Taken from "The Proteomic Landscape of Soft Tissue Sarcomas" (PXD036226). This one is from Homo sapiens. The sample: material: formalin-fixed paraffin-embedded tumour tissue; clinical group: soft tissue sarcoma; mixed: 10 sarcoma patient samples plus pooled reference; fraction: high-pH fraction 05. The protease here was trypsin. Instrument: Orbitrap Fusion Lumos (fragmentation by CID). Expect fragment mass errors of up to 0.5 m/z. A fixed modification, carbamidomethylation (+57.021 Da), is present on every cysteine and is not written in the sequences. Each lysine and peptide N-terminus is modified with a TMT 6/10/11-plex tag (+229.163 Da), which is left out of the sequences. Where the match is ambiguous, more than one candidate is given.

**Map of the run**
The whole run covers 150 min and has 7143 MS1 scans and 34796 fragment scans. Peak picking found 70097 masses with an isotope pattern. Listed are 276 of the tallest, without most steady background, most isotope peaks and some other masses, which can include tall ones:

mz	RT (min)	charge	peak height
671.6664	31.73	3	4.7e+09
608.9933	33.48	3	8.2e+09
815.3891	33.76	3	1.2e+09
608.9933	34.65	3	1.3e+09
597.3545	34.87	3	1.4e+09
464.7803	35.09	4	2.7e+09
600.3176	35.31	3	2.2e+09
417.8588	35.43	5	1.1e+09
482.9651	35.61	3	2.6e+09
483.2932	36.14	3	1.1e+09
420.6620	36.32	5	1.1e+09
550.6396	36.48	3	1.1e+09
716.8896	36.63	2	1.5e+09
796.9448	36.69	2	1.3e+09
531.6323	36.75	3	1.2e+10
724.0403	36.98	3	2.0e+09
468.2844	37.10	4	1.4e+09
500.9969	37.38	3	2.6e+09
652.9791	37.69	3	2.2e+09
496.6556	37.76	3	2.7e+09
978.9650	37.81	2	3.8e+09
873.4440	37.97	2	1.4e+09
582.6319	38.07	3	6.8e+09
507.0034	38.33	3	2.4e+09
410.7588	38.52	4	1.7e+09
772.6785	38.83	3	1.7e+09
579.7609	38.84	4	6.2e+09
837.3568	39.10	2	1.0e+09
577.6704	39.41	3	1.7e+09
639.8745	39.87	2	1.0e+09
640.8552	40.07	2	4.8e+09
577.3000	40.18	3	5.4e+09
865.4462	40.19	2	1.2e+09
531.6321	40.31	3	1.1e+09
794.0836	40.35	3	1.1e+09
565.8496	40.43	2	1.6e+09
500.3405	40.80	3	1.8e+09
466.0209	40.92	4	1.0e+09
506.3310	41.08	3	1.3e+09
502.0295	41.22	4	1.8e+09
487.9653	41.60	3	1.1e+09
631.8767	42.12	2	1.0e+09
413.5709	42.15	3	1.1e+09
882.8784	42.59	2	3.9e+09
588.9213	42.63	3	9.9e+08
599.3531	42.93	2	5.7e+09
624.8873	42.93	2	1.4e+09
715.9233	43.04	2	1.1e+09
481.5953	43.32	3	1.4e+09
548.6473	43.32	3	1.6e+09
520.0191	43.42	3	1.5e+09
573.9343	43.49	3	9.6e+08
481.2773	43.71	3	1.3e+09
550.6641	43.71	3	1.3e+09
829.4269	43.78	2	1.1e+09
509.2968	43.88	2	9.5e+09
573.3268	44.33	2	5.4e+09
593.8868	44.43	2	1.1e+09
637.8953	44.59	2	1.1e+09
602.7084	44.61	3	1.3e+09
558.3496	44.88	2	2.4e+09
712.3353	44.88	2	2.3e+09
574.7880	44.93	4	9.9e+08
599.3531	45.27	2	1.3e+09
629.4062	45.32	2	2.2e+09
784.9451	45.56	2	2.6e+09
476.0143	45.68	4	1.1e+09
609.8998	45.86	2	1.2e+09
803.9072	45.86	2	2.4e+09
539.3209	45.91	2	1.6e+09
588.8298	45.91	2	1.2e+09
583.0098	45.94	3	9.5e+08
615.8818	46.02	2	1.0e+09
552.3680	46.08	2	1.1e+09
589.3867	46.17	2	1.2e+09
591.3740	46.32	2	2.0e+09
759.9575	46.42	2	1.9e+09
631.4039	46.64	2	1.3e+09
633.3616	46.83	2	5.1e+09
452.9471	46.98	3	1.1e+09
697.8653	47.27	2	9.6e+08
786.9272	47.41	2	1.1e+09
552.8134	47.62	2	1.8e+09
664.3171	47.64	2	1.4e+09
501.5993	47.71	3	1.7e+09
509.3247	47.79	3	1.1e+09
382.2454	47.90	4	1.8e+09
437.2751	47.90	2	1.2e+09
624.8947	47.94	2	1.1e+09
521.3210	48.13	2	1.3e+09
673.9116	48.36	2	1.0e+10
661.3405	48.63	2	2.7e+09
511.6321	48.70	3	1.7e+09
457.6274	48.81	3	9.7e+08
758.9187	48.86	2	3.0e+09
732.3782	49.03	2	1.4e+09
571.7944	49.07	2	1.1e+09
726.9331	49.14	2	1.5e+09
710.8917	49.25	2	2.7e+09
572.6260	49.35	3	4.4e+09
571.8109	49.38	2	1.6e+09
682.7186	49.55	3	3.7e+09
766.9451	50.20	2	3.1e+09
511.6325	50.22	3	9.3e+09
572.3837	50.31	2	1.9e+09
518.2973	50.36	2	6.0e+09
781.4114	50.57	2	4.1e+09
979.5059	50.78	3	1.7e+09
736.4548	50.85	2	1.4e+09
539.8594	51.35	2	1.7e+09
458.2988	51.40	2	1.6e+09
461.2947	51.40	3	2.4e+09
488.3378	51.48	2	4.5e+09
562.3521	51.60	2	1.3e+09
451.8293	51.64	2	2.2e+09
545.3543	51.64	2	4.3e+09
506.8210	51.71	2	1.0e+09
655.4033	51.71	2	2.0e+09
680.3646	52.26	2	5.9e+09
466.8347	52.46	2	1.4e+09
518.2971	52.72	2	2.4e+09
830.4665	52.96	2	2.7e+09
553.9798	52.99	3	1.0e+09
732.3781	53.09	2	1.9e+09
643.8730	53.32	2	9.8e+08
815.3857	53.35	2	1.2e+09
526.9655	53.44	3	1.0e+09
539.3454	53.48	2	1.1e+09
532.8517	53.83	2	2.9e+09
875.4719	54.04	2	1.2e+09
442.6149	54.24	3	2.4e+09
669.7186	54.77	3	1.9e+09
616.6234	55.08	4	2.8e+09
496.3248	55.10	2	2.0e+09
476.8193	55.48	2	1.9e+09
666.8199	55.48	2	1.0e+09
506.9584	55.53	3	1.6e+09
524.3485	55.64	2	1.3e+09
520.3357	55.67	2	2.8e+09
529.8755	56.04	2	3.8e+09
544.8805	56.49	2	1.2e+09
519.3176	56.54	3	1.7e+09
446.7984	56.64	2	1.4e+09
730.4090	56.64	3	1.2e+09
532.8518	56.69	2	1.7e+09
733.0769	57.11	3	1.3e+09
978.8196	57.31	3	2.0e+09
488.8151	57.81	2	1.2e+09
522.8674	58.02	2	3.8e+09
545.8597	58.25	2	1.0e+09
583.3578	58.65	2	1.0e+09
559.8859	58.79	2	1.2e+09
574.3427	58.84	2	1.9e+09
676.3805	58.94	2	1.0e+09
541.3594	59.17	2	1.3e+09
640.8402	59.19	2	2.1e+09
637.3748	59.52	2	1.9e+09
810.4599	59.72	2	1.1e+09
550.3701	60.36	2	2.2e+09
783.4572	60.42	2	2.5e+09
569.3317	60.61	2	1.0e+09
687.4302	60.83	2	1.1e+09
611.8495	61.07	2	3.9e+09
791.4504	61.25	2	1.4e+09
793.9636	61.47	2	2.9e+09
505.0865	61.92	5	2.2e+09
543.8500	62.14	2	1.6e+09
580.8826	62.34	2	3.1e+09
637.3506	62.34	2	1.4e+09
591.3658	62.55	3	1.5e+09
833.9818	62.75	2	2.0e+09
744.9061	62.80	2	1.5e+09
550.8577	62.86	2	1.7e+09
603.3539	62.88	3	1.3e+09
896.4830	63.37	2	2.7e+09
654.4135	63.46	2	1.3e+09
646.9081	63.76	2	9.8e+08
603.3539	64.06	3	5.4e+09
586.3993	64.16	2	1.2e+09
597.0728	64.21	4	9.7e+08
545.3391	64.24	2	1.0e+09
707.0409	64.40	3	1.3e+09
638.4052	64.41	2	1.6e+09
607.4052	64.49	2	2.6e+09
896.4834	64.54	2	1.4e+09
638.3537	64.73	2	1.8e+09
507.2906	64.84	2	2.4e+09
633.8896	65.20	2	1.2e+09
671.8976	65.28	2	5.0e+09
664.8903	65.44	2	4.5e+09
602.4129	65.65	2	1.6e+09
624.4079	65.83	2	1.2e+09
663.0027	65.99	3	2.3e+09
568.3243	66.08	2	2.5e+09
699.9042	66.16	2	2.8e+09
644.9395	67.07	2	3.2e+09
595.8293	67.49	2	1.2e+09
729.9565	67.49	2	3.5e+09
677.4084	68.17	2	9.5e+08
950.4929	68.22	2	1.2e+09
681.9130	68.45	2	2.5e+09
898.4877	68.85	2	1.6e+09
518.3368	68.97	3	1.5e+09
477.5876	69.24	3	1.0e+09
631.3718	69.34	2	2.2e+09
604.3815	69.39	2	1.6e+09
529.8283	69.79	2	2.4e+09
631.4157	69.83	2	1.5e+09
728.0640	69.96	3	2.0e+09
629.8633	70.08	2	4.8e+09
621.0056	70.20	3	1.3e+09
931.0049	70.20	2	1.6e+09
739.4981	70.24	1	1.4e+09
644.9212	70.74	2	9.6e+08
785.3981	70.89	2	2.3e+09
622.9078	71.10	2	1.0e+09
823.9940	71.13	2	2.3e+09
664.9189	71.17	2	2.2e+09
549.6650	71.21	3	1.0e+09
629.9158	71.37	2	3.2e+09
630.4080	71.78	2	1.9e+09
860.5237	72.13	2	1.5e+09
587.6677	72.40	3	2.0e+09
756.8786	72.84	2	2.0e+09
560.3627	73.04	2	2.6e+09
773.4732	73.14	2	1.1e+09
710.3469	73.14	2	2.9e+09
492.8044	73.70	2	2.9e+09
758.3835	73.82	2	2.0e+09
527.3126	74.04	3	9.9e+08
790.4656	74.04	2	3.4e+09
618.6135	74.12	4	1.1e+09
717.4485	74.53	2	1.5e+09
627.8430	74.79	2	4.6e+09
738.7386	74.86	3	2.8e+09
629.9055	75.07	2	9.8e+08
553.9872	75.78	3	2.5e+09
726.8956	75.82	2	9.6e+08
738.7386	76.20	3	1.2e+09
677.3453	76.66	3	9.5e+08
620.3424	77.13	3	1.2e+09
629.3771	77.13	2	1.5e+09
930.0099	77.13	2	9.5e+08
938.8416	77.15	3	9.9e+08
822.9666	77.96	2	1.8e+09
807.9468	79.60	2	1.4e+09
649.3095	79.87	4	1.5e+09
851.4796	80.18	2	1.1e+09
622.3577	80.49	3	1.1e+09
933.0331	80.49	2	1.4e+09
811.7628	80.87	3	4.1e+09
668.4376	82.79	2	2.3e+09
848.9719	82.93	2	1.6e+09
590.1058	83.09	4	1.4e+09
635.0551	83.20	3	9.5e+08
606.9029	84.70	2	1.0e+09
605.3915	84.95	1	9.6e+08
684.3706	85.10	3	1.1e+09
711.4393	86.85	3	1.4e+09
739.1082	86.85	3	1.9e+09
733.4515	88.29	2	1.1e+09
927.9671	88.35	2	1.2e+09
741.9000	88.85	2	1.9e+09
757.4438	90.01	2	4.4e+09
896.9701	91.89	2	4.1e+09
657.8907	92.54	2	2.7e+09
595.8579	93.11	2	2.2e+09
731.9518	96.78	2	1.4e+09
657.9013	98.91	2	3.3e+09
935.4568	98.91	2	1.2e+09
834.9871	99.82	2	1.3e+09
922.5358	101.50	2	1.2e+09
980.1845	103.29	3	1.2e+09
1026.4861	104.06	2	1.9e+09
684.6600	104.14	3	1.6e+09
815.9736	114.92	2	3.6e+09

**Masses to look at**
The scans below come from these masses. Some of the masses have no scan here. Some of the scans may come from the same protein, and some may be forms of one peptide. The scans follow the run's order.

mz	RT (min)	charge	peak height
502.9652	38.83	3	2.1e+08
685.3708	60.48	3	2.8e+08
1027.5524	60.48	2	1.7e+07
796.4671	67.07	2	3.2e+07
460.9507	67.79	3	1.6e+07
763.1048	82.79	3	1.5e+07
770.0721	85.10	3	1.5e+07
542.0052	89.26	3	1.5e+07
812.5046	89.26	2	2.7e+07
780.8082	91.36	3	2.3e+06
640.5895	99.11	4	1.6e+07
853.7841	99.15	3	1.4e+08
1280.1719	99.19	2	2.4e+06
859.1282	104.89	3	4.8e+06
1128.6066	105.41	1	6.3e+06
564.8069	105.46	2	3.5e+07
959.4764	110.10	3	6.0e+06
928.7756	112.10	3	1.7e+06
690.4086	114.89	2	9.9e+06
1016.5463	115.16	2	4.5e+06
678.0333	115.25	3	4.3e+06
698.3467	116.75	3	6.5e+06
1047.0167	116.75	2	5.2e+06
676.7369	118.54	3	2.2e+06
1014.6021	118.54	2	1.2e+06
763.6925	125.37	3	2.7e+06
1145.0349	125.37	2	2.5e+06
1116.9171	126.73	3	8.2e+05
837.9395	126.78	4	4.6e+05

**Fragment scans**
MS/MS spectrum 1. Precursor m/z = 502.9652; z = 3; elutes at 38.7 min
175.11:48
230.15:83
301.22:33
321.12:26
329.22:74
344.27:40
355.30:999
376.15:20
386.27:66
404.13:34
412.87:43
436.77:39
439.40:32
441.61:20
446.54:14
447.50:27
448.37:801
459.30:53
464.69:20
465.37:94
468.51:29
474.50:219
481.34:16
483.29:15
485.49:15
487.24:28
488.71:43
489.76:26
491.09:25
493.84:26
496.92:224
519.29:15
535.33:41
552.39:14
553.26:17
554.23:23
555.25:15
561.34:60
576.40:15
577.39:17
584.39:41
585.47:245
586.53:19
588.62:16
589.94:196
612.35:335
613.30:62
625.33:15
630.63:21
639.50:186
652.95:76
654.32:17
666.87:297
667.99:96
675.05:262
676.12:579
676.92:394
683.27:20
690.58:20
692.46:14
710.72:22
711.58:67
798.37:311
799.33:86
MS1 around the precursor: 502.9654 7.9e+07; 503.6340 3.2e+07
Proposed peptide: not identified

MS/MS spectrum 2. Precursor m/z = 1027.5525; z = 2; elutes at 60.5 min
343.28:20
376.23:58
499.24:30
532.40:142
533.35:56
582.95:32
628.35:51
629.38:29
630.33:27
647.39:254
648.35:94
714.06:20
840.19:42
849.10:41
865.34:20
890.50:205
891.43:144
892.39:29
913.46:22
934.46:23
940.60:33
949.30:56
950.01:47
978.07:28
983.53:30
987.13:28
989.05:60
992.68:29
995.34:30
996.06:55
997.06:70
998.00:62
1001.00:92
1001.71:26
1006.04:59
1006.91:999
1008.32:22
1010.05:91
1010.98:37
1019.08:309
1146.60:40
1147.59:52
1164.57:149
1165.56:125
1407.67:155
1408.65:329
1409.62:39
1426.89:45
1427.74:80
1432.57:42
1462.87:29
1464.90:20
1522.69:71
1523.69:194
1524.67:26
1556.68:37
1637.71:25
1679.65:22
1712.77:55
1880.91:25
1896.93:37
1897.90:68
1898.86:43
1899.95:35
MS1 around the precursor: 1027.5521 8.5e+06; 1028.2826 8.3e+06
Proposed peptide: LGVEFDETTADDRK
Assignment confidence: 0.99
Source protein: Fatty acid-binding protein, heart (FABP3, P05413)
Fragment matches:
m/z 343.28: b1
m/z 376.23: y1
m/z 499.24: b3
m/z 532.40: y2
m/z 533.35: y2 isotope
m/z 582.95: y8++
m/z 628.35: b4
m/z 647.39: y3
m/z 648.35: y3 isotope
m/z 714.06: y10++
m/z 890.50: b6
m/z 891.43: b6 isotope
m/z 934.46: y6
m/z 1146.60: y8-H2O
m/z 1147.59: y8-NH3
m/z 1164.57: y8
m/z 1165.56: y8 isotope
m/z 1407.67: b11
m/z 1408.65: y10-H2O
m/z 1522.69: b12
m/z 1637.71: y12-NH3

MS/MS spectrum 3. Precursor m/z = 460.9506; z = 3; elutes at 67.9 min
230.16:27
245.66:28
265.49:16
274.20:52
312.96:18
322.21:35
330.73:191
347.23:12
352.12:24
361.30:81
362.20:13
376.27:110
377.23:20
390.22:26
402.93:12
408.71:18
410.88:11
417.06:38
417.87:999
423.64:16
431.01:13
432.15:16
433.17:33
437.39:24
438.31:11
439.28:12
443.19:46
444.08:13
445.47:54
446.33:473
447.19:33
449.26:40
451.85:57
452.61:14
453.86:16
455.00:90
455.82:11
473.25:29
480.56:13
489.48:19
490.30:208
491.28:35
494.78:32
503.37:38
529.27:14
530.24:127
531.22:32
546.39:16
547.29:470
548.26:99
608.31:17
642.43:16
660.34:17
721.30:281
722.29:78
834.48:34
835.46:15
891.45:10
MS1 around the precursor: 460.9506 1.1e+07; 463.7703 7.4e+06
Proposed peptide: FSGSILGNK
Assignment confidence: 0.50
Alternative assignments: FSGSLIGNK (0.50)
Source protein: Immunoglobulin lambda variable 8-61 (IGLV8-61, A0A075B6I0)
Fragment matches (first sequence):
m/z 245.66: y2++
m/z 274.20: y3++
m/z 330.73: y4++
m/z 361.30: b5++
m/z 376.27: y1
m/z 417.87: b6++
m/z 437.39: b7-H2O++
m/z 446.33: b7++
m/z 455.00: parent-H2O+++
m/z 473.25: y2-NH3
m/z 490.30: y2
m/z 491.28: y2 isotope
m/z 530.24: y3-NH3
m/z 531.22: y3-NH3 isotope
m/z 547.29: y3
m/z 548.26: y3 isotope
m/z 721.30: b5
m/z 722.29: b5 isotope
m/z 834.48: b6
m/z 835.46: b6 isotope

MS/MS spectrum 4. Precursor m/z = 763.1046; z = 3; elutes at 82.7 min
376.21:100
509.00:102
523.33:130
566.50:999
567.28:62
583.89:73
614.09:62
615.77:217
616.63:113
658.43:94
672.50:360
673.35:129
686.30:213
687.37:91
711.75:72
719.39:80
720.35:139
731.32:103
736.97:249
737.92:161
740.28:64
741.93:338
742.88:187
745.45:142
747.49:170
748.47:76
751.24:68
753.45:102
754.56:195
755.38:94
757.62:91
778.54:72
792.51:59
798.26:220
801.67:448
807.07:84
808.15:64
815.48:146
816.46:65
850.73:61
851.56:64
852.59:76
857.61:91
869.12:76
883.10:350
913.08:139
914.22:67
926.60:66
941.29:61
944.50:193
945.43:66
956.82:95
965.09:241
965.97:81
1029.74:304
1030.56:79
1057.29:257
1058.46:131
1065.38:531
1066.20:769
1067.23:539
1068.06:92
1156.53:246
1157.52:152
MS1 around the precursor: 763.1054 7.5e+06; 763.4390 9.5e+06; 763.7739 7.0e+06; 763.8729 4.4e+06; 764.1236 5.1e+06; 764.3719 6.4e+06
Proposed peptide: unknown

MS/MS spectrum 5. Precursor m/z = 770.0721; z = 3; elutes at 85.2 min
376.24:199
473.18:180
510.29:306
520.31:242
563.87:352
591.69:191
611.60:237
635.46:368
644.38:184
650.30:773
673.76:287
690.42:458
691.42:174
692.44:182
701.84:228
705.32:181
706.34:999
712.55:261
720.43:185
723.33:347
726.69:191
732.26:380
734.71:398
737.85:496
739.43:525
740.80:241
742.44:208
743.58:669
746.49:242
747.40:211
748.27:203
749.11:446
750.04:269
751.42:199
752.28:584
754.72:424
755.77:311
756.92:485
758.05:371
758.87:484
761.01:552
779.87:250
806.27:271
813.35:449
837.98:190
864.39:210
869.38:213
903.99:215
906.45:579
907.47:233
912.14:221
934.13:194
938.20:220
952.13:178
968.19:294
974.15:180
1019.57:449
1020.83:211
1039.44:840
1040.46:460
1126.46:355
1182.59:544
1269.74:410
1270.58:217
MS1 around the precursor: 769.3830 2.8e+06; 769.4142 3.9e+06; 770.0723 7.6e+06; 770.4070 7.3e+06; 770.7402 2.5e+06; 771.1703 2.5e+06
Proposed peptide: SLFLTDLYSPEYPGPSHR
Assignment confidence: 0.90
Source protein: Septin-7 (SEPTIN7, Q16181)
Fragment matches:
m/z 376.24: y10+++
m/z 520.31: y9++
m/z 563.87: y10++
m/z 635.46: b9++
m/z 650.30: y6
m/z 690.42: b4
m/z 691.42: b4 isotope
m/z 701.84: y12++
m/z 739.43: b11-H2O++
m/z 813.35: y7
m/z 869.38: b13-H2O++
m/z 906.45: b6
m/z 907.47: b6 isotope
m/z 1019.57: b7
m/z 1039.44: y9
m/z 1040.46: y9 isotope
m/z 1126.46: y10
m/z 1182.59: b8
m/z 1269.74: b9
m/z 1270.58: b9 isotope

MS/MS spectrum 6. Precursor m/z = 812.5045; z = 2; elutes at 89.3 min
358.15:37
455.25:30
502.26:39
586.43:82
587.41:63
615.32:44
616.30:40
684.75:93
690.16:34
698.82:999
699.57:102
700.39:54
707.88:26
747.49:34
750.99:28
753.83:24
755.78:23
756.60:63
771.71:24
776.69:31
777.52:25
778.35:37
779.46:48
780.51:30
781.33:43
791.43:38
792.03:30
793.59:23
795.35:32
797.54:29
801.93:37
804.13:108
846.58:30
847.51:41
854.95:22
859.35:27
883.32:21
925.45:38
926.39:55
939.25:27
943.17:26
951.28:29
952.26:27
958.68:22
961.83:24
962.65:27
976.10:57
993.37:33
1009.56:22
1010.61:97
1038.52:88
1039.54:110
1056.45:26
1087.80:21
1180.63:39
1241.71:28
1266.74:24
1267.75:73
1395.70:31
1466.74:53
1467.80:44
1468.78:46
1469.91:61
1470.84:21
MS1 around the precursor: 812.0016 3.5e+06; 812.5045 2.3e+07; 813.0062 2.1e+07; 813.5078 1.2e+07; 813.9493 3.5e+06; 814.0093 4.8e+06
Proposed peptide: QSGLYFIKPL
Assignment confidence: 0.99
Source protein: Fibrinogen gamma chain (FGG, P02679)
Fragment matches:
m/z 358.15: b1
m/z 502.26: b3
m/z 586.43: y3
m/z 615.32: b4
m/z 698.82: b8++
m/z 699.57: y4
m/z 700.39: y4 isotope
m/z 778.35: b5
m/z 846.58: y5
m/z 925.45: b6
m/z 1009.56: y6
m/z 1010.61: a7
m/z 1038.52: b7
m/z 1266.74: y9

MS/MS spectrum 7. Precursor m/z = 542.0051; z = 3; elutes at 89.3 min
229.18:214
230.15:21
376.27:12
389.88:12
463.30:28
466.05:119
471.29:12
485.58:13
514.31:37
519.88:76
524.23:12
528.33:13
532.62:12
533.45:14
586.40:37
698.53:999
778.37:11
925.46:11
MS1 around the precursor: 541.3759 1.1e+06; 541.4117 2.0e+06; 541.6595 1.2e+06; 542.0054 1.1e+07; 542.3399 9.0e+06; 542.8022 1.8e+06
Same neutral mass as scan 6, at another charge and at about the same time. Recurring here: that scan's b5, b6, b8++ and y3.
Proposed peptide: QSGLYFIKPL
Assignment confidence: 0.90
Source protein: Fibrinogen gamma chain (FGG, P02679)
Fragment matches:
m/z 229.18: y2
m/z 463.30: b6++
m/z 519.88: b7++
m/z 586.40: y3
m/z 698.53: b8++
m/z 778.37: b5
m/z 925.46: b6

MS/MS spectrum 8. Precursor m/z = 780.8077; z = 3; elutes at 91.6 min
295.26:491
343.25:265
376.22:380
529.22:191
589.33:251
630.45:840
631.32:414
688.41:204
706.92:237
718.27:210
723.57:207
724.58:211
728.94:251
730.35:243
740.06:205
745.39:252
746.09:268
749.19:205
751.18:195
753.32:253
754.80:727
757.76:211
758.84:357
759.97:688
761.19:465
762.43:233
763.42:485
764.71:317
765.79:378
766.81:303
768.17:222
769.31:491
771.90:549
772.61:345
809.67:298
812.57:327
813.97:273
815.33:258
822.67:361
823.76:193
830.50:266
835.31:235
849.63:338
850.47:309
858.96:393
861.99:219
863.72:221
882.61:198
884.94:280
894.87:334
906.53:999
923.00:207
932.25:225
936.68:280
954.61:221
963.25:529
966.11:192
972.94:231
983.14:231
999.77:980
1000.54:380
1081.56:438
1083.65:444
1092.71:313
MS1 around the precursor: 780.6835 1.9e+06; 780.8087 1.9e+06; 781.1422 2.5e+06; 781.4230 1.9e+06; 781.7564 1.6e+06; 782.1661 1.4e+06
Proposed peptide: LPLAVVGSN(+0.98)TIIEVN(+0.98)GKR
Assignment confidence: 0.98
Source protein: Septin-7 (SEPTIN7, Q16181)
Fragment matches:
m/z 343.25: b1
m/z 589.33: y3
m/z 630.45: y9++
m/z 723.57: b5
m/z 759.97: y12++
m/z 769.31: b13++
m/z 809.67: y13++
m/z 822.67: b6
m/z 823.76: b6 isotope
m/z 858.96: y14++
m/z 894.87: y15++
m/z 999.77: y17++
m/z 1081.56: b9
m/z 1083.65: b17++

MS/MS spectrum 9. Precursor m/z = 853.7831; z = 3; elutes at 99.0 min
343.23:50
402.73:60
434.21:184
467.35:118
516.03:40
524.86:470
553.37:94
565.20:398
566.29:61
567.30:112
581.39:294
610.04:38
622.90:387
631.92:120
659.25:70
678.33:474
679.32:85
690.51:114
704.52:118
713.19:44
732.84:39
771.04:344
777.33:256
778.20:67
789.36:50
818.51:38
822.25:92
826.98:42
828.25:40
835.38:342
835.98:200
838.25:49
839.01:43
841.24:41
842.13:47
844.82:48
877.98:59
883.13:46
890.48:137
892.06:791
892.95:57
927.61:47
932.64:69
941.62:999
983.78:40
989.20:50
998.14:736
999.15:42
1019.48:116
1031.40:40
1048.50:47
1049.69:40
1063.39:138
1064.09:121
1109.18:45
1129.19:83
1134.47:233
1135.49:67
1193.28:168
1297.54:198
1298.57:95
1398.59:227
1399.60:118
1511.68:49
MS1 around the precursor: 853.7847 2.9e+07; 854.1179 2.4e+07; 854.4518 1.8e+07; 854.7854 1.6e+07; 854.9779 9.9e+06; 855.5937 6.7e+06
Proposed peptide: IPIHNEDITYDELVLMMQR
Assignment confidence: 0.99
Source protein: Protein TFG (TFG, Q92734)
Fragment matches:
m/z 343.23: b1
m/z 402.73: b5++
m/z 434.21: y3
m/z 467.35: b6++
m/z 524.86: b7++
m/z 553.37: b3
m/z 565.20: y4
m/z 566.29: y4 isotope
m/z 581.39: b8++
m/z 622.90: b9-H2O++
m/z 631.92: b9++
m/z 678.33: y5
m/z 679.32: y5 isotope
m/z 690.51: b4
m/z 704.52: b10-H2O++
m/z 771.04: b11++
m/z 777.33: y6
m/z 778.20: y6 isotope
m/z 835.38: b12++
m/z 890.48: y7
m/z 892.06: b13++
m/z 941.62: b14++
m/z 998.14: b15++
m/z 1019.48: y8
m/z 1031.40: b7-NH3
m/z 1048.50: b7
m/z 1049.69: b7 isotope
m/z 1063.39: b16++
m/z 1109.18: y18++
m/z 1129.19: b17++
m/z 1134.47: y9
m/z 1135.49: y9 isotope
m/z 1193.28: b18++
m/z 1297.54: y10
m/z 1298.57: y10 isotope
m/z 1398.59: y11
m/z 1399.60: y11 isotope
m/z 1511.68: y12

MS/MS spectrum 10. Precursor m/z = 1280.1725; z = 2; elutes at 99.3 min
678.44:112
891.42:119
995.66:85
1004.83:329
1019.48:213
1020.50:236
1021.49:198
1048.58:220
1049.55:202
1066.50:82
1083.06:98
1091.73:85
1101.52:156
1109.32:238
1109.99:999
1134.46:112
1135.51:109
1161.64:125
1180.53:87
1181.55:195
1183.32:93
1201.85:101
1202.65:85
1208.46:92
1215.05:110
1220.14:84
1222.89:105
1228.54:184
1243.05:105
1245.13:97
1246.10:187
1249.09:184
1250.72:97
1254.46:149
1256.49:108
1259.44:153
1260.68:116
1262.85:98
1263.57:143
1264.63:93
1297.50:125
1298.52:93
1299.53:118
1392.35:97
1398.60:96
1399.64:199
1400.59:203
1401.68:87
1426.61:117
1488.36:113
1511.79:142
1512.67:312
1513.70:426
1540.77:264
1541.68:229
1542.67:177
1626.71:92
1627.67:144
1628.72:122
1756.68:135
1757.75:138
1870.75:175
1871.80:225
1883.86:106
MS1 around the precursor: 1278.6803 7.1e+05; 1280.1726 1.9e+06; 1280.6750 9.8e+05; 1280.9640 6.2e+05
The same neutral mass as scan 9, at another charge and at about the same time. Recurring here: that scan's b7, y5, y8, y9, y10, y11, y12 and y18++.
Proposed peptide: IPIHNEDITYDELVLMMQR
Assignment confidence: 0.90
Source protein: Protein TFG (TFG, Q92734)
Fragment matches:
m/z 678.44: y5
m/z 1019.48: y8
m/z 1020.50: a7
m/z 1048.58: b7
m/z 1109.32: y18++
m/z 1134.46: y9
m/z 1161.64: b8
m/z 1262.85: b9
m/z 1297.50: y10
m/z 1298.52: y10 isotope
m/z 1398.60: y11
m/z 1511.79: y12
m/z 1540.77: b11
m/z 1541.68: b11 isotope
m/z 1626.71: y13

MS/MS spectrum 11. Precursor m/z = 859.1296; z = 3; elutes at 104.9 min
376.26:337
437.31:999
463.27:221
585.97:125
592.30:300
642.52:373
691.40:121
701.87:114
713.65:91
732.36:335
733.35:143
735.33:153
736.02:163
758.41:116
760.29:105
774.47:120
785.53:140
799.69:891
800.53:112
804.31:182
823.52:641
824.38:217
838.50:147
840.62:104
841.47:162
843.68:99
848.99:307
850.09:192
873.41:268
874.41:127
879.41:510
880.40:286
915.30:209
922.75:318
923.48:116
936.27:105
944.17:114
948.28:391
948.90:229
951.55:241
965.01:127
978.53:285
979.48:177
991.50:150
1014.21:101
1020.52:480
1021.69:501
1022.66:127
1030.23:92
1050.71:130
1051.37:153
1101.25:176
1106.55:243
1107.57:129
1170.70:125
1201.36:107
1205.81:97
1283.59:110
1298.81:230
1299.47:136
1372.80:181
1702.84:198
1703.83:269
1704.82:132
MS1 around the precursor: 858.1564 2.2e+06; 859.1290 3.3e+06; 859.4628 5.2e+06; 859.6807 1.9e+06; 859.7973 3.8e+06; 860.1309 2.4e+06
Proposed peptide: NREEDPSLLWQVFGSATGLAR
Assignment confidence: 0.99
Source protein: Voltage-dependent calcium channel subunit alpha-2/delta-1 (CACNA2D1, P54289)
Fragment matches:
m/z 437.31: b5++
m/z 585.97: b8++
m/z 642.52: b9++
m/z 732.36: y8
m/z 733.35: y8 isotope
m/z 735.33: b10++
m/z 758.41: b4
m/z 760.29: y14++
m/z 799.69: b11++
m/z 848.99: b12++
m/z 873.41: b5
m/z 874.41: b5 isotope
m/z 879.41: y9
m/z 880.40: y9 isotope
m/z 922.75: b13++
m/z 965.01: y18-H2O++
m/z 978.53: y10
m/z 979.48: y10 isotope
m/z 1030.23: b16++
m/z 1106.55: y11
m/z 1107.57: y11 isotope
m/z 1170.70: b8
m/z 1201.36: b20++
m/z 1283.59: b9
m/z 1702.84: y16

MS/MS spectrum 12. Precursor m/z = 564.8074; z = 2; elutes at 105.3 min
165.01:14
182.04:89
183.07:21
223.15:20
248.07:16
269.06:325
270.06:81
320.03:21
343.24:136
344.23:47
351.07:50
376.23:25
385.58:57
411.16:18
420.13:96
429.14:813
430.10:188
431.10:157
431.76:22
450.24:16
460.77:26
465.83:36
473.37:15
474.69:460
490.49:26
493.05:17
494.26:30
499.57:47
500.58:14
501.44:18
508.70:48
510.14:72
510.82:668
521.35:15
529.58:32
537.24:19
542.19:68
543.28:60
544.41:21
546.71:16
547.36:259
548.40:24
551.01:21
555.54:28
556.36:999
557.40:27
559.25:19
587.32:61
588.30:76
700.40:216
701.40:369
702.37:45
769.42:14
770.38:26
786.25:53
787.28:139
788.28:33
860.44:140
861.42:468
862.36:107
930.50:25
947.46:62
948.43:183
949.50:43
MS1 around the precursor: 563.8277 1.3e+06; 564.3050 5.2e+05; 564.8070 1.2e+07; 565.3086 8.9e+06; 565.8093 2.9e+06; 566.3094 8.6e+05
Proposed peptide: LPFICSY
Assignment confidence: 0.98
Source protein: Bone marrow proteoglycan (PRG2, P13727)
Fragment matches:
m/z 182.04: y1
m/z 269.06: y2
m/z 343.24: b1
m/z 429.14: y3
m/z 430.10: y3 isotope
m/z 542.19: y4
m/z 587.32: b3
m/z 700.40: b4
m/z 786.25: y6
m/z 860.44: b5
m/z 947.46: b6

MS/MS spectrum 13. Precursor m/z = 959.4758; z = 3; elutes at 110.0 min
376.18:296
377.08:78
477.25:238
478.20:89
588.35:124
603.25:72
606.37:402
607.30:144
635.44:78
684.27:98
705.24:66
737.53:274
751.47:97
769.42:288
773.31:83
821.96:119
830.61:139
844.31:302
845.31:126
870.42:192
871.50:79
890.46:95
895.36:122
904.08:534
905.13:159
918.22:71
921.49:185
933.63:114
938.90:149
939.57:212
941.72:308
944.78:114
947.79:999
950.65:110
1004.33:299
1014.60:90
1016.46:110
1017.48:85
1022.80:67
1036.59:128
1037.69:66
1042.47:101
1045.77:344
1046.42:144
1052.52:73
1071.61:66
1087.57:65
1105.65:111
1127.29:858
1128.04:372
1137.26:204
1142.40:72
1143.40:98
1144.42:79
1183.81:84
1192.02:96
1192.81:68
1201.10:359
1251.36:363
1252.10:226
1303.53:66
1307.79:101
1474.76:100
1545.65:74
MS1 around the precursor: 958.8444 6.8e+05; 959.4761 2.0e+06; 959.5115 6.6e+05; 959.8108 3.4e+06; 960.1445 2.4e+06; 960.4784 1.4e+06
Proposed peptide: FGSYCPTTCGIADFLSTYQ(+0.98)TK
Assignment confidence: 0.98
Source protein: Fibrinogen gamma chain (FGG, P02679)
Fragment matches:
m/z 376.18: y1
m/z 477.25: y2
m/z 478.20: y2 isotope
m/z 588.35: y3-H2O
m/z 606.37: y3
m/z 607.30: y3 isotope
m/z 684.27: b4
m/z 737.53: b11++
m/z 751.47: y4-H2O
m/z 769.42: y4
m/z 773.31: b12++
m/z 830.61: b13++
m/z 844.31: b5
m/z 845.31: b5 isotope
m/z 870.42: y5
m/z 871.50: y5 isotope
m/z 904.08: b14++
m/z 918.22: y14++
m/z 1004.33: b16++
m/z 1042.47: b7
m/z 1045.77: b17-H2O++
m/z 1052.52: y7-H2O
m/z 1127.29: b18-H2O++
m/z 1143.40: b8
m/z 1144.42: b8 isotope
m/z 1251.36: b20++
m/z 1303.53: b9

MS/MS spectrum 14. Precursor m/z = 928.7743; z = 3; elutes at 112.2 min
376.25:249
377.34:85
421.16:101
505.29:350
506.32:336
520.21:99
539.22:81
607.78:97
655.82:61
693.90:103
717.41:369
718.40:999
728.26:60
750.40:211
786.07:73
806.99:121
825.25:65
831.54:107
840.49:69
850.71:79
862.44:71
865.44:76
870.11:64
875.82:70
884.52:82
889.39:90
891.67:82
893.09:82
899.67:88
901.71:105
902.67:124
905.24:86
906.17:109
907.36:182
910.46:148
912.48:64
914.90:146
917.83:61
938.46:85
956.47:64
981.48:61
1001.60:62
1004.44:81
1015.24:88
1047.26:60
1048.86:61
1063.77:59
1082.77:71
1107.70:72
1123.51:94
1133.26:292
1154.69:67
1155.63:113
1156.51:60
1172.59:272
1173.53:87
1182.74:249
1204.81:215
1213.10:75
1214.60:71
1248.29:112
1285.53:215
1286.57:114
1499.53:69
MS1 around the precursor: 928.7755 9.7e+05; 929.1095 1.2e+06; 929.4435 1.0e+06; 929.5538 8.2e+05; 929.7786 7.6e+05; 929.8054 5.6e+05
Proposed peptide: SWSYGQFEDGILDTCLYVMDR
Assignment confidence: 0.90
Source protein: Coagulation factor XIII A chain (F13A1, P00488)
Fragment matches:
m/z 421.16: y3
m/z 520.21: y4
m/z 607.78: b8++
m/z 693.90: b10++
m/z 728.26: y12++
m/z 750.40: b11++
m/z 786.07: y13++
m/z 806.99: b12++
m/z 850.71: y14++
m/z 906.17: b14-H2O++
m/z 910.46: a6
m/z 914.90: b14++ or y15-H2O++
m/z 938.46: b6
m/z 956.47: y7
m/z 1133.26: b17++
m/z 1172.59: y9
m/z 1173.53: y9 isotope
m/z 1182.74: b18++
m/z 1214.60: b8
m/z 1248.29: b19++
m/z 1285.53: y10
m/z 1286.57: y10 isotope
m/z 1499.53: b11

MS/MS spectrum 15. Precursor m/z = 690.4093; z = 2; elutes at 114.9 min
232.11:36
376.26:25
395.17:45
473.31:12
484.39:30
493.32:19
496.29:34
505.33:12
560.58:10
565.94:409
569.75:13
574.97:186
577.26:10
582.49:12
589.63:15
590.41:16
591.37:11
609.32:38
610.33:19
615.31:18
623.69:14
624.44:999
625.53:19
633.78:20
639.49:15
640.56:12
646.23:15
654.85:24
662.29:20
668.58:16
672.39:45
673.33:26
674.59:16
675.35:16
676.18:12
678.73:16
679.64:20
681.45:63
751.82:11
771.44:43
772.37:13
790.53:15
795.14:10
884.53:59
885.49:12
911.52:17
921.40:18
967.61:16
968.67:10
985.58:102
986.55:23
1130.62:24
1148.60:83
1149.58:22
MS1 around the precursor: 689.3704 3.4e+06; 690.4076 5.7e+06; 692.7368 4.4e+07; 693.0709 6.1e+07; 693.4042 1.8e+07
Proposed peptide: LESLVLTYVN
Assignment confidence: 0.99
Source protein: Guanylate-binding protein 1 (GBP1, P32455) (or a close relative)
Fragment matches:
m/z 232.11: y2
m/z 395.17: y3
m/z 496.29: y4
m/z 609.32: y5
m/z 610.33: y5 isotope
m/z 672.39: b4
m/z 681.45: parent-H2O++
m/z 771.44: b5
m/z 772.37: b5 isotope
m/z 884.53: b6
m/z 885.49: b6 isotope
m/z 985.58: b7
m/z 986.55: b7 isotope
m/z 1130.62: b8-H2O
m/z 1148.60: b8
m/z 1149.58: b8 isotope

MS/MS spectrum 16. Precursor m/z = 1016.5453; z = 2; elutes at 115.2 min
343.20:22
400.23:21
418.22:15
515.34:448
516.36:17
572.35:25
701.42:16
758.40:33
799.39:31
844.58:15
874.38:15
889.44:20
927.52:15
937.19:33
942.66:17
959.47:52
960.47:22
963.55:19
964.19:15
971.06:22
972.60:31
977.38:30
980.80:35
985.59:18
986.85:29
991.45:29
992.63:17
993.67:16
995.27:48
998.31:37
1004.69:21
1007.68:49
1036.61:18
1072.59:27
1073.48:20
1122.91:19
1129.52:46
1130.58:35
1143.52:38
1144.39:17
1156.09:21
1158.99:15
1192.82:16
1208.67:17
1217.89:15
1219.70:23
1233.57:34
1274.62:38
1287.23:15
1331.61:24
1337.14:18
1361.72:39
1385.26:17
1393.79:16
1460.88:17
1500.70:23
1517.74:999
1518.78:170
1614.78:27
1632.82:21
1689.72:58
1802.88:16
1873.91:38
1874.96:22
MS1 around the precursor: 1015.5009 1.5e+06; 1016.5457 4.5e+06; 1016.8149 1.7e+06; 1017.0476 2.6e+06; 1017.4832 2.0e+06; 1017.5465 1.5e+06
Proposed peptide: LGN(+0.98)GVQCLAMGWGLLGR
Assignment confidence: 0.85
Source protein: Neutrophil elastase (ELANE, P08246)
Fragment matches:
m/z 343.20: b1
m/z 400.23: b2
m/z 515.34: y5
m/z 516.36: y5 isotope
m/z 572.35: b4
m/z 701.42: y6
m/z 758.40: y7
m/z 799.39: b6
m/z 959.47: b7
m/z 1007.68: parent-H2O++
m/z 1072.59: b8
m/z 1143.52: b9
m/z 1144.39: b9 isotope
m/z 1233.57: y11
m/z 1274.62: b10
m/z 1331.61: b11
m/z 1361.72: y12
m/z 1517.74: y14
m/z 1518.78: y14 isotope
m/z 1614.78: y15-H2O
m/z 1632.82: y15
m/z 1689.72: y16

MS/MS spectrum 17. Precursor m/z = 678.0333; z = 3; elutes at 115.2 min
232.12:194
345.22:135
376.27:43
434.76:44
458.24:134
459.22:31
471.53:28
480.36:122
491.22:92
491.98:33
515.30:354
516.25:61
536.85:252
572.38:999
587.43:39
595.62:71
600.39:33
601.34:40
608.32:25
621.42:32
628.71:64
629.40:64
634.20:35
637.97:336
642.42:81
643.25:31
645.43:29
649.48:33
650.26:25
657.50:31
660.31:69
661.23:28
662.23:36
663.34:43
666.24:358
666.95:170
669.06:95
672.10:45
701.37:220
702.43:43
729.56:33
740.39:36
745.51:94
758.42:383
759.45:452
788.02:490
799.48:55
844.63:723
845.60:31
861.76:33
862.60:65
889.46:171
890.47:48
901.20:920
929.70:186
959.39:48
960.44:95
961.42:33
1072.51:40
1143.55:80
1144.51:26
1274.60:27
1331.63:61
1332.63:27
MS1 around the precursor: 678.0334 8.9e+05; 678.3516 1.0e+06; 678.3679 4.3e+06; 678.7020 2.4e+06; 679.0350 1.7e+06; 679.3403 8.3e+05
The same neutral mass as scan 16, at another charge and at about the same time. Recurring here: scan 16's b6, b7, b8, b9, b10, b11, y6 and y7.
Proposed peptide: LGN(+0.98)GVQCLAMGWGLLGR
Assignment confidence: 0.70
Alternative assignments: LGNGVQ(+0.98)CLAMGWGLLGR (0.20)
Source protein: Neutrophil elastase (ELANE, P08246)
Fragment matches (first sequence):
m/z 232.12: y2
m/z 345.22: y3
m/z 458.24: y4
m/z 459.22: y4 isotope
m/z 480.36: b7++
m/z 515.30: y5 or b3
m/z 536.85: b8++
m/z 572.38: b9++ or b4
m/z 637.97: b10++
m/z 666.24: b11++
m/z 701.37: y6
m/z 702.43: y6 isotope
m/z 740.39: y7-H2O
m/z 758.42: y7
m/z 759.45: y14++ or b12++
m/z 788.02: b13++
m/z 799.48: b6
m/z 844.63: b14++
m/z 889.46: y8
m/z 890.47: y8 isotope
m/z 901.20: b15++
m/z 929.70: b16++
m/z 959.39: b7
m/z 960.44: y9
m/z 961.42: y9 isotope
m/z 1072.51: b8
m/z 1143.55: b9
m/z 1144.51: b9 isotope
m/z 1274.60: b10
m/z 1331.63: b11
m/z 1332.63: b11 isotope

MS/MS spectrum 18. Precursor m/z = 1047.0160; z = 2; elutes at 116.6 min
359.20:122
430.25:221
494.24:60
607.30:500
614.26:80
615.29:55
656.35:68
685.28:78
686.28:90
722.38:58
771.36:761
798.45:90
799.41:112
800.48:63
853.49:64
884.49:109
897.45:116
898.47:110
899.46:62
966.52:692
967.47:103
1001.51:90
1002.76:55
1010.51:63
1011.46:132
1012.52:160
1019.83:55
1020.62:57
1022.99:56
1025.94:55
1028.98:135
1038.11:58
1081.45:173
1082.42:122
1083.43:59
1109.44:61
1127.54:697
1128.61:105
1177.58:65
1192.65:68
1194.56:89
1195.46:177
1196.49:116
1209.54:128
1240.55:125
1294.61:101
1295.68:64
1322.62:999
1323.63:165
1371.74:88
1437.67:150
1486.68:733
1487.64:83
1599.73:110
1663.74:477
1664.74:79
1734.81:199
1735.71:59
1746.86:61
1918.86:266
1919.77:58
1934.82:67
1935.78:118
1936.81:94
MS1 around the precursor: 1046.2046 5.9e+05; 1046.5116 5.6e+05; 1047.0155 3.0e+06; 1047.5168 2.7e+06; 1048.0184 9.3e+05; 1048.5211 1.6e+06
Proposed peptide: EAPEDIQDLMDIFGDR
Assignment confidence: 0.99
Source protein: GTPase IMAP family member 4 (GIMAP4, Q9NUV9)
Fragment matches:
m/z 359.20: b1
m/z 430.25: b2
m/z 494.24: y4
m/z 607.30: y5
m/z 656.35: b4
m/z 722.38: y6
m/z 771.36: b5
m/z 853.49: y7
m/z 884.49: b6
m/z 966.52: y8
m/z 967.47: y8 isotope
m/z 1012.52: b7
m/z 1038.11: parent-H2O++
m/z 1081.45: y9
m/z 1082.42: y9 isotope
m/z 1109.44: b8-H2O
m/z 1127.54: b8
m/z 1128.61: b8 isotope
m/z 1192.65: y10-NH3
m/z 1209.54: y10
m/z 1240.55: b9
m/z 1322.62: y11
m/z 1323.63: y11 isotope
m/z 1371.74: b10
m/z 1437.67: y12
m/z 1486.68: b11
m/z 1487.64: b11 isotope
m/z 1599.73: b12
m/z 1663.74: y14
m/z 1664.74: y14 isotope
m/z 1734.81: y15
m/z 1735.71: y15 isotope
m/z 1746.86: b13
m/z 1918.86: b15
m/z 1919.77: b15 isotope

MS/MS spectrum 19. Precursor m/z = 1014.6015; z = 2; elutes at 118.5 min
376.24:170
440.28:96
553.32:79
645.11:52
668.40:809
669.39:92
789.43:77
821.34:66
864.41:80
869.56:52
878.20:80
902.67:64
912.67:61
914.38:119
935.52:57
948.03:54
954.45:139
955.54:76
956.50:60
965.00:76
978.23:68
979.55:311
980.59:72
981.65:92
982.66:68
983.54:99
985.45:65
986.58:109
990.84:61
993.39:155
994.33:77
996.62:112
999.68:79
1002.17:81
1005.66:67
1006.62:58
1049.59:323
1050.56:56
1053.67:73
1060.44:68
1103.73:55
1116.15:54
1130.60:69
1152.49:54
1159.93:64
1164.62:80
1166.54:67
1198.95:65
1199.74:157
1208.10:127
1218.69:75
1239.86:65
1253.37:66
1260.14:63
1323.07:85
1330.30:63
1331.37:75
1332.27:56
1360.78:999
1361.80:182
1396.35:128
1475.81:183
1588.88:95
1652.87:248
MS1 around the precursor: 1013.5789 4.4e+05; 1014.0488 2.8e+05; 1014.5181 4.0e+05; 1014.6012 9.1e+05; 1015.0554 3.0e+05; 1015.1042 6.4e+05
Proposed peptide: PILDPVDFLGLQDK
Assignment confidence: 0.99
Source protein: NADPH:adrenodoxin oxidoreductase, mitochondrial (FDXR, P22570)
Fragment matches:
m/z 376.24: y1
m/z 440.28: b2
m/z 553.32: b3
m/z 668.40: b4
m/z 669.39: b4 isotope
m/z 789.43: y5
m/z 864.41: b6
m/z 902.67: y6
m/z 979.55: b7
m/z 980.59: b7 isotope
m/z 1005.66: parent-H2O++
m/z 1049.59: y7
m/z 1050.56: y7 isotope
m/z 1164.62: y8
m/z 1360.78: y10
m/z 1361.80: y10 isotope
m/z 1475.81: y11
m/z 1588.88: y12
m/z 1652.87: b13

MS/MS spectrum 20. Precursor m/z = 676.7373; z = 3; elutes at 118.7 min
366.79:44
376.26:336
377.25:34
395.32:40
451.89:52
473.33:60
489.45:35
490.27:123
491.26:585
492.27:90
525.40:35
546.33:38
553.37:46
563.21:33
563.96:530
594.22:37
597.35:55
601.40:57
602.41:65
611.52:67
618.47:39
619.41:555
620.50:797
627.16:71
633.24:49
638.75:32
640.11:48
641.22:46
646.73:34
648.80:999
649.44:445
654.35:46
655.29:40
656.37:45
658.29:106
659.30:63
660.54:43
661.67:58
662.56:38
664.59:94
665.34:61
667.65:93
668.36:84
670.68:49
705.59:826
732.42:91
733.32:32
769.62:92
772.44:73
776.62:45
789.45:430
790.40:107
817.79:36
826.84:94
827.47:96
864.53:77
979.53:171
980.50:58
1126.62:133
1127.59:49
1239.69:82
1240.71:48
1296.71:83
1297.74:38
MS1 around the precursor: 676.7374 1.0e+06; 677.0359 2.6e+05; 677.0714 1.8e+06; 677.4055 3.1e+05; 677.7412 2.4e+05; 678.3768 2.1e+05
The same neutral mass as scan 19, in a different charge state and at about the same time. The peaks in common include that scan's b3, b4, b6, b7, y1 and y5.
Proposed peptide: PILDPVDFLGLQDK
Assignment confidence: 0.99
Source protein: NADPH:adrenodoxin oxidoreductase, mitochondrial (FDXR, P22570)
Fragment matches:
m/z 366.79: y4++
m/z 376.26: y1
m/z 377.25: y1 isotope
m/z 395.32: y5++
m/z 451.89: y6++
m/z 473.33: y2-H2O
m/z 490.27: b7++
m/z 491.26: y2
m/z 492.27: y2 isotope
m/z 553.37: b3
m/z 563.96: b8++
m/z 601.40: y3-H2O
m/z 602.41: y3-NH3
m/z 619.41: y3
m/z 620.50: b9++
m/z 648.80: b10++
m/z 668.36: b4
m/z 705.59: b11++
m/z 732.42: y4
m/z 733.32: y4 isotope
m/z 769.62: b12++
m/z 772.44: y5-NH3
m/z 789.45: y5
m/z 790.40: y5 isotope
m/z 826.84: b13++
m/z 864.53: b6
m/z 979.53: b7
m/z 980.50: b7 isotope
m/z 1126.62: b8
m/z 1127.59: b8 isotope
m/z 1239.69: b9
m/z 1240.71: b9 isotope
m/z 1296.71: b10
m/z 1297.74: b10 isotope

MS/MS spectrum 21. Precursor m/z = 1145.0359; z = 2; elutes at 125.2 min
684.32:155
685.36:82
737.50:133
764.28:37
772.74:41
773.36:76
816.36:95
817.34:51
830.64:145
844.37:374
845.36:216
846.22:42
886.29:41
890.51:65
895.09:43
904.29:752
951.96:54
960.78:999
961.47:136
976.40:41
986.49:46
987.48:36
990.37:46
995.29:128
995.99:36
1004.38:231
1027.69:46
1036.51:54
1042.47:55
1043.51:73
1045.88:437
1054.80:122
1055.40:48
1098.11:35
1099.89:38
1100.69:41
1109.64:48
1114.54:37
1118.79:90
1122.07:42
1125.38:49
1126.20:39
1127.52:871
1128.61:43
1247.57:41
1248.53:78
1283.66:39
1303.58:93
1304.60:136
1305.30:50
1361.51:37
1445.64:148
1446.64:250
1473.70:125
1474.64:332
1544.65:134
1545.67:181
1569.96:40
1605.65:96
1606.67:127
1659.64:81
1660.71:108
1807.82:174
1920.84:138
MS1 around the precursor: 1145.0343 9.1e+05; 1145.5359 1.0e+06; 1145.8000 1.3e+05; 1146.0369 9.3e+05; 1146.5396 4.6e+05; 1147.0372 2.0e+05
Compared with scan 13, the neutral mass is about 587.35 Da lighter. Shared peaks include scan 13's b4, b5, b7 and b9.
Proposed peptide: FGSYCPTTCGIADFLSTY
Assignment confidence: 0.90
Source protein: Fibrinogen gamma chain (FGG, P02679)
Fragment matches:
m/z 684.32: b4
m/z 685.36: b4 isotope
m/z 816.36: y7
m/z 817.34: y7 isotope
m/z 844.37: b5
m/z 845.36: b5 isotope
m/z 986.49: y9
m/z 987.48: y9 isotope
m/z 1042.47: b7
m/z 1125.38: b8-H2O
m/z 1126.20: b8-H2O isotope
m/z 1247.57: y11
m/z 1303.58: b9
m/z 1445.64: y13
m/z 1473.70: b11
m/z 1544.65: b12
m/z 1605.65: y14
m/z 1659.64: b13

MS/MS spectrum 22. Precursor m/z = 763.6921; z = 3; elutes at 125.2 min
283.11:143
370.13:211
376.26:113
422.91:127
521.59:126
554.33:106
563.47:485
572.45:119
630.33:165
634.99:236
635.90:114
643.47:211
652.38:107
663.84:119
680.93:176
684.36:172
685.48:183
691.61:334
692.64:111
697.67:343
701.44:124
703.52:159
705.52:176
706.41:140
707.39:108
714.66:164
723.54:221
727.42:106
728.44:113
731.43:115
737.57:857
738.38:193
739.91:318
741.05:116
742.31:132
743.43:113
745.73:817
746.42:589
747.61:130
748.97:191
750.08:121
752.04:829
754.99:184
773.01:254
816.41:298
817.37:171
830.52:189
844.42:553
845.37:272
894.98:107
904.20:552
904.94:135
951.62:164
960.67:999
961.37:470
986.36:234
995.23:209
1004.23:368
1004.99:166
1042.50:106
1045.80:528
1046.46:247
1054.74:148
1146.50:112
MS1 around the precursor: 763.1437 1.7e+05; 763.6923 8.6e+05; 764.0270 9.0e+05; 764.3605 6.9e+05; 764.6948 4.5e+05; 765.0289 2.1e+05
The same neutral mass as scan 21, at another charge and at about the same time. Shared peaks include scan 21's b4, b5, b7, y7 and y9.
Proposed peptide: FGSYCPTTCGIADFLSTY
Assignment confidence: 0.90
Source protein: Fibrinogen gamma chain (FGG, P02679)
Fragment matches:
m/z 283.11: y2
m/z 370.13: y3
m/z 630.33: y5
m/z 643.47: b9-H2O++
m/z 652.38: b9++
m/z 680.93: b10++
m/z 684.36: b4
m/z 727.42: y6-H2O
m/z 737.57: b11++
m/z 773.01: b12++
m/z 816.41: y7
m/z 817.37: y7 isotope
m/z 830.52: b13++
m/z 844.42: b5
m/z 845.37: b5 isotope
m/z 904.20: b14++
m/z 951.62: b15-H2O++
m/z 960.67: b15++
m/z 986.36: y9
m/z 995.23: b16-H2O++
m/z 1004.23: b16++
m/z 1042.50: b7
m/z 1045.80: b17-H2O++
m/z 1054.74: b17++
m/z 1146.50: y10

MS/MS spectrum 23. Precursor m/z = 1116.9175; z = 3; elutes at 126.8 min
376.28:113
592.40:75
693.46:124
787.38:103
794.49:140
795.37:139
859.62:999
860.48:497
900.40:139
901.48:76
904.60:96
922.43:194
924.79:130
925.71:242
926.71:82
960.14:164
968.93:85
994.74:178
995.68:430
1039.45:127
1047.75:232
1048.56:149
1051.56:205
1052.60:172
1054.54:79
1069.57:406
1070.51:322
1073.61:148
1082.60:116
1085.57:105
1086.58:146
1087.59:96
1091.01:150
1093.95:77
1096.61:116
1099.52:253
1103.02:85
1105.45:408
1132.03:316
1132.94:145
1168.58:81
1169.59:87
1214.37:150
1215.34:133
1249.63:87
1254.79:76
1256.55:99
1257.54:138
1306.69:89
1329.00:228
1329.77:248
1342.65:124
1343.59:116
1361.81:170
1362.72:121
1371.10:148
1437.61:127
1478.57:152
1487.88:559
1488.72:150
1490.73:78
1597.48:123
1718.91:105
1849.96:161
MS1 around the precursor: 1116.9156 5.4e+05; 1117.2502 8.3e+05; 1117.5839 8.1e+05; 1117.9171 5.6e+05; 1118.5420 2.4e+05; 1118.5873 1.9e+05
Proposed peptide: SENQVLGQYIENLMSASSVFQTTDTK
Assignment confidence: 0.99
Source protein: Short coiled-coil protein (SCOC, Q9UIL1)
Fragment matches:
m/z 376.28: y1
m/z 592.40: y3
m/z 693.46: y4
m/z 787.38: b5
m/z 794.49: y5
m/z 859.62: b13++
m/z 900.40: b6
m/z 901.48: b6 isotope
m/z 922.43: y6
m/z 968.93: b15++
m/z 994.74: y16++
m/z 1047.75: b17++
m/z 1069.57: y7
m/z 1070.51: y7 isotope
m/z 1085.57: b8
m/z 1091.01: b18++
m/z 1168.58: y8
m/z 1214.37: b20++
m/z 1329.00: b22++
m/z 1342.65: y10
m/z 1343.59: y10 isotope
m/z 1361.81: b10
m/z 1362.72: b10 isotope
m/z 1490.73: b11

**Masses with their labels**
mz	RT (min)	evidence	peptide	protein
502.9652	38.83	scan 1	unassigned	-
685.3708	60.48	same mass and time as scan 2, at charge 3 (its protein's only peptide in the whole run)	LGVEFDETTADDRK	FABP3 (rests on one peptide)
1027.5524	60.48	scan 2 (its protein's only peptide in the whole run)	LGVEFDETTADDRK	FABP3 (rests on one peptide)
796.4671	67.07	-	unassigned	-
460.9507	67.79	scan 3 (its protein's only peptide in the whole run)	FSGSILGNK (I or L uncertain)	IGLV8-61 (rests on one peptide)
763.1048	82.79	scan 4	unassigned	-
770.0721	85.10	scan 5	SLFLTDLYSPEYPGPSHR	SEPTIN7
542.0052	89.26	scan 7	QSGLYFIKPL	FGG
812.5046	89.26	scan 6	QSGLYFIKPL	FGG
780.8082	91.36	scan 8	LPLAVVGSN(+0.98)TIIEVN(+0.98)GKR	SEPTIN7
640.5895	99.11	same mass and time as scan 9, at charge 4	IPIHNEDITYDELVLMMQR	TFG
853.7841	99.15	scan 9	IPIHNEDITYDELVLMMQR	TFG
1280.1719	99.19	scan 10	IPIHNEDITYDELVLMMQR	TFG
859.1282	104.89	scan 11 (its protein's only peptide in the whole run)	NREEDPSLLWQVFGSATGLAR	CACNA2D1 (rests on one peptide)
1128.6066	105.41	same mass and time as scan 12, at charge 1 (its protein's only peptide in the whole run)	LPFICSY	PRG2 (rests on one peptide)
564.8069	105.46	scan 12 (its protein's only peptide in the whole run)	LPFICSY	PRG2 (rests on one peptide)
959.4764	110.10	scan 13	FGSYCPTTCGIADFLSTYQ(+0.98)TK	FGG
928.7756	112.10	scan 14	SWSYGQFEDGILDTCLYVMDR	F13A1
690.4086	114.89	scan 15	LESLVLTYVN	GBP1 (or a close relative)
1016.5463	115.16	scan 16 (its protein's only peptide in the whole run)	LGN(+0.98)GVQCLAMGWGLLGR	ELANE (rests on one peptide)
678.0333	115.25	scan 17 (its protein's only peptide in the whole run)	LGN(+0.98)GVQCLAMGWGLLGR (site uncertain)	ELANE (rests on one peptide)
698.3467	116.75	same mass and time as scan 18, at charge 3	EAPEDIQDLMDIFGDR	GIMAP4
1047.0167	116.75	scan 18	EAPEDIQDLMDIFGDR	GIMAP4
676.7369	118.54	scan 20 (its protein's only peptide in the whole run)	PILDPVDFLGLQDK	FDXR (rests on one peptide)
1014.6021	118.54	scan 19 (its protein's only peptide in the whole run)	PILDPVDFLGLQDK	FDXR (rests on one peptide)
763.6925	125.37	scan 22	FGSYCPTTCGIADFLSTY	FGG
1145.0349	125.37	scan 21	FGSYCPTTCGIADFLSTY	FGG
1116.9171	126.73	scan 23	SENQVLGQYIENLMSASSVFQTTDTK	SCOC
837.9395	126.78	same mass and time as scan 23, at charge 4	SENQVLGQYIENLMSASSVFQTTDTK	SCOC

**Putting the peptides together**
- Scans 5 and 8: 2 peptides of Septin-7 (SEPTIN7, Q16181). These scans cover residues 69-86 and 244-261 of its 437 residues.
- Scans 6, 7, 13, 21 and 22: 3 peptides of Fibrinogen gamma chain (FGG, P02679). These scans cover residues 41-61 and 189-198 of its 453 residues.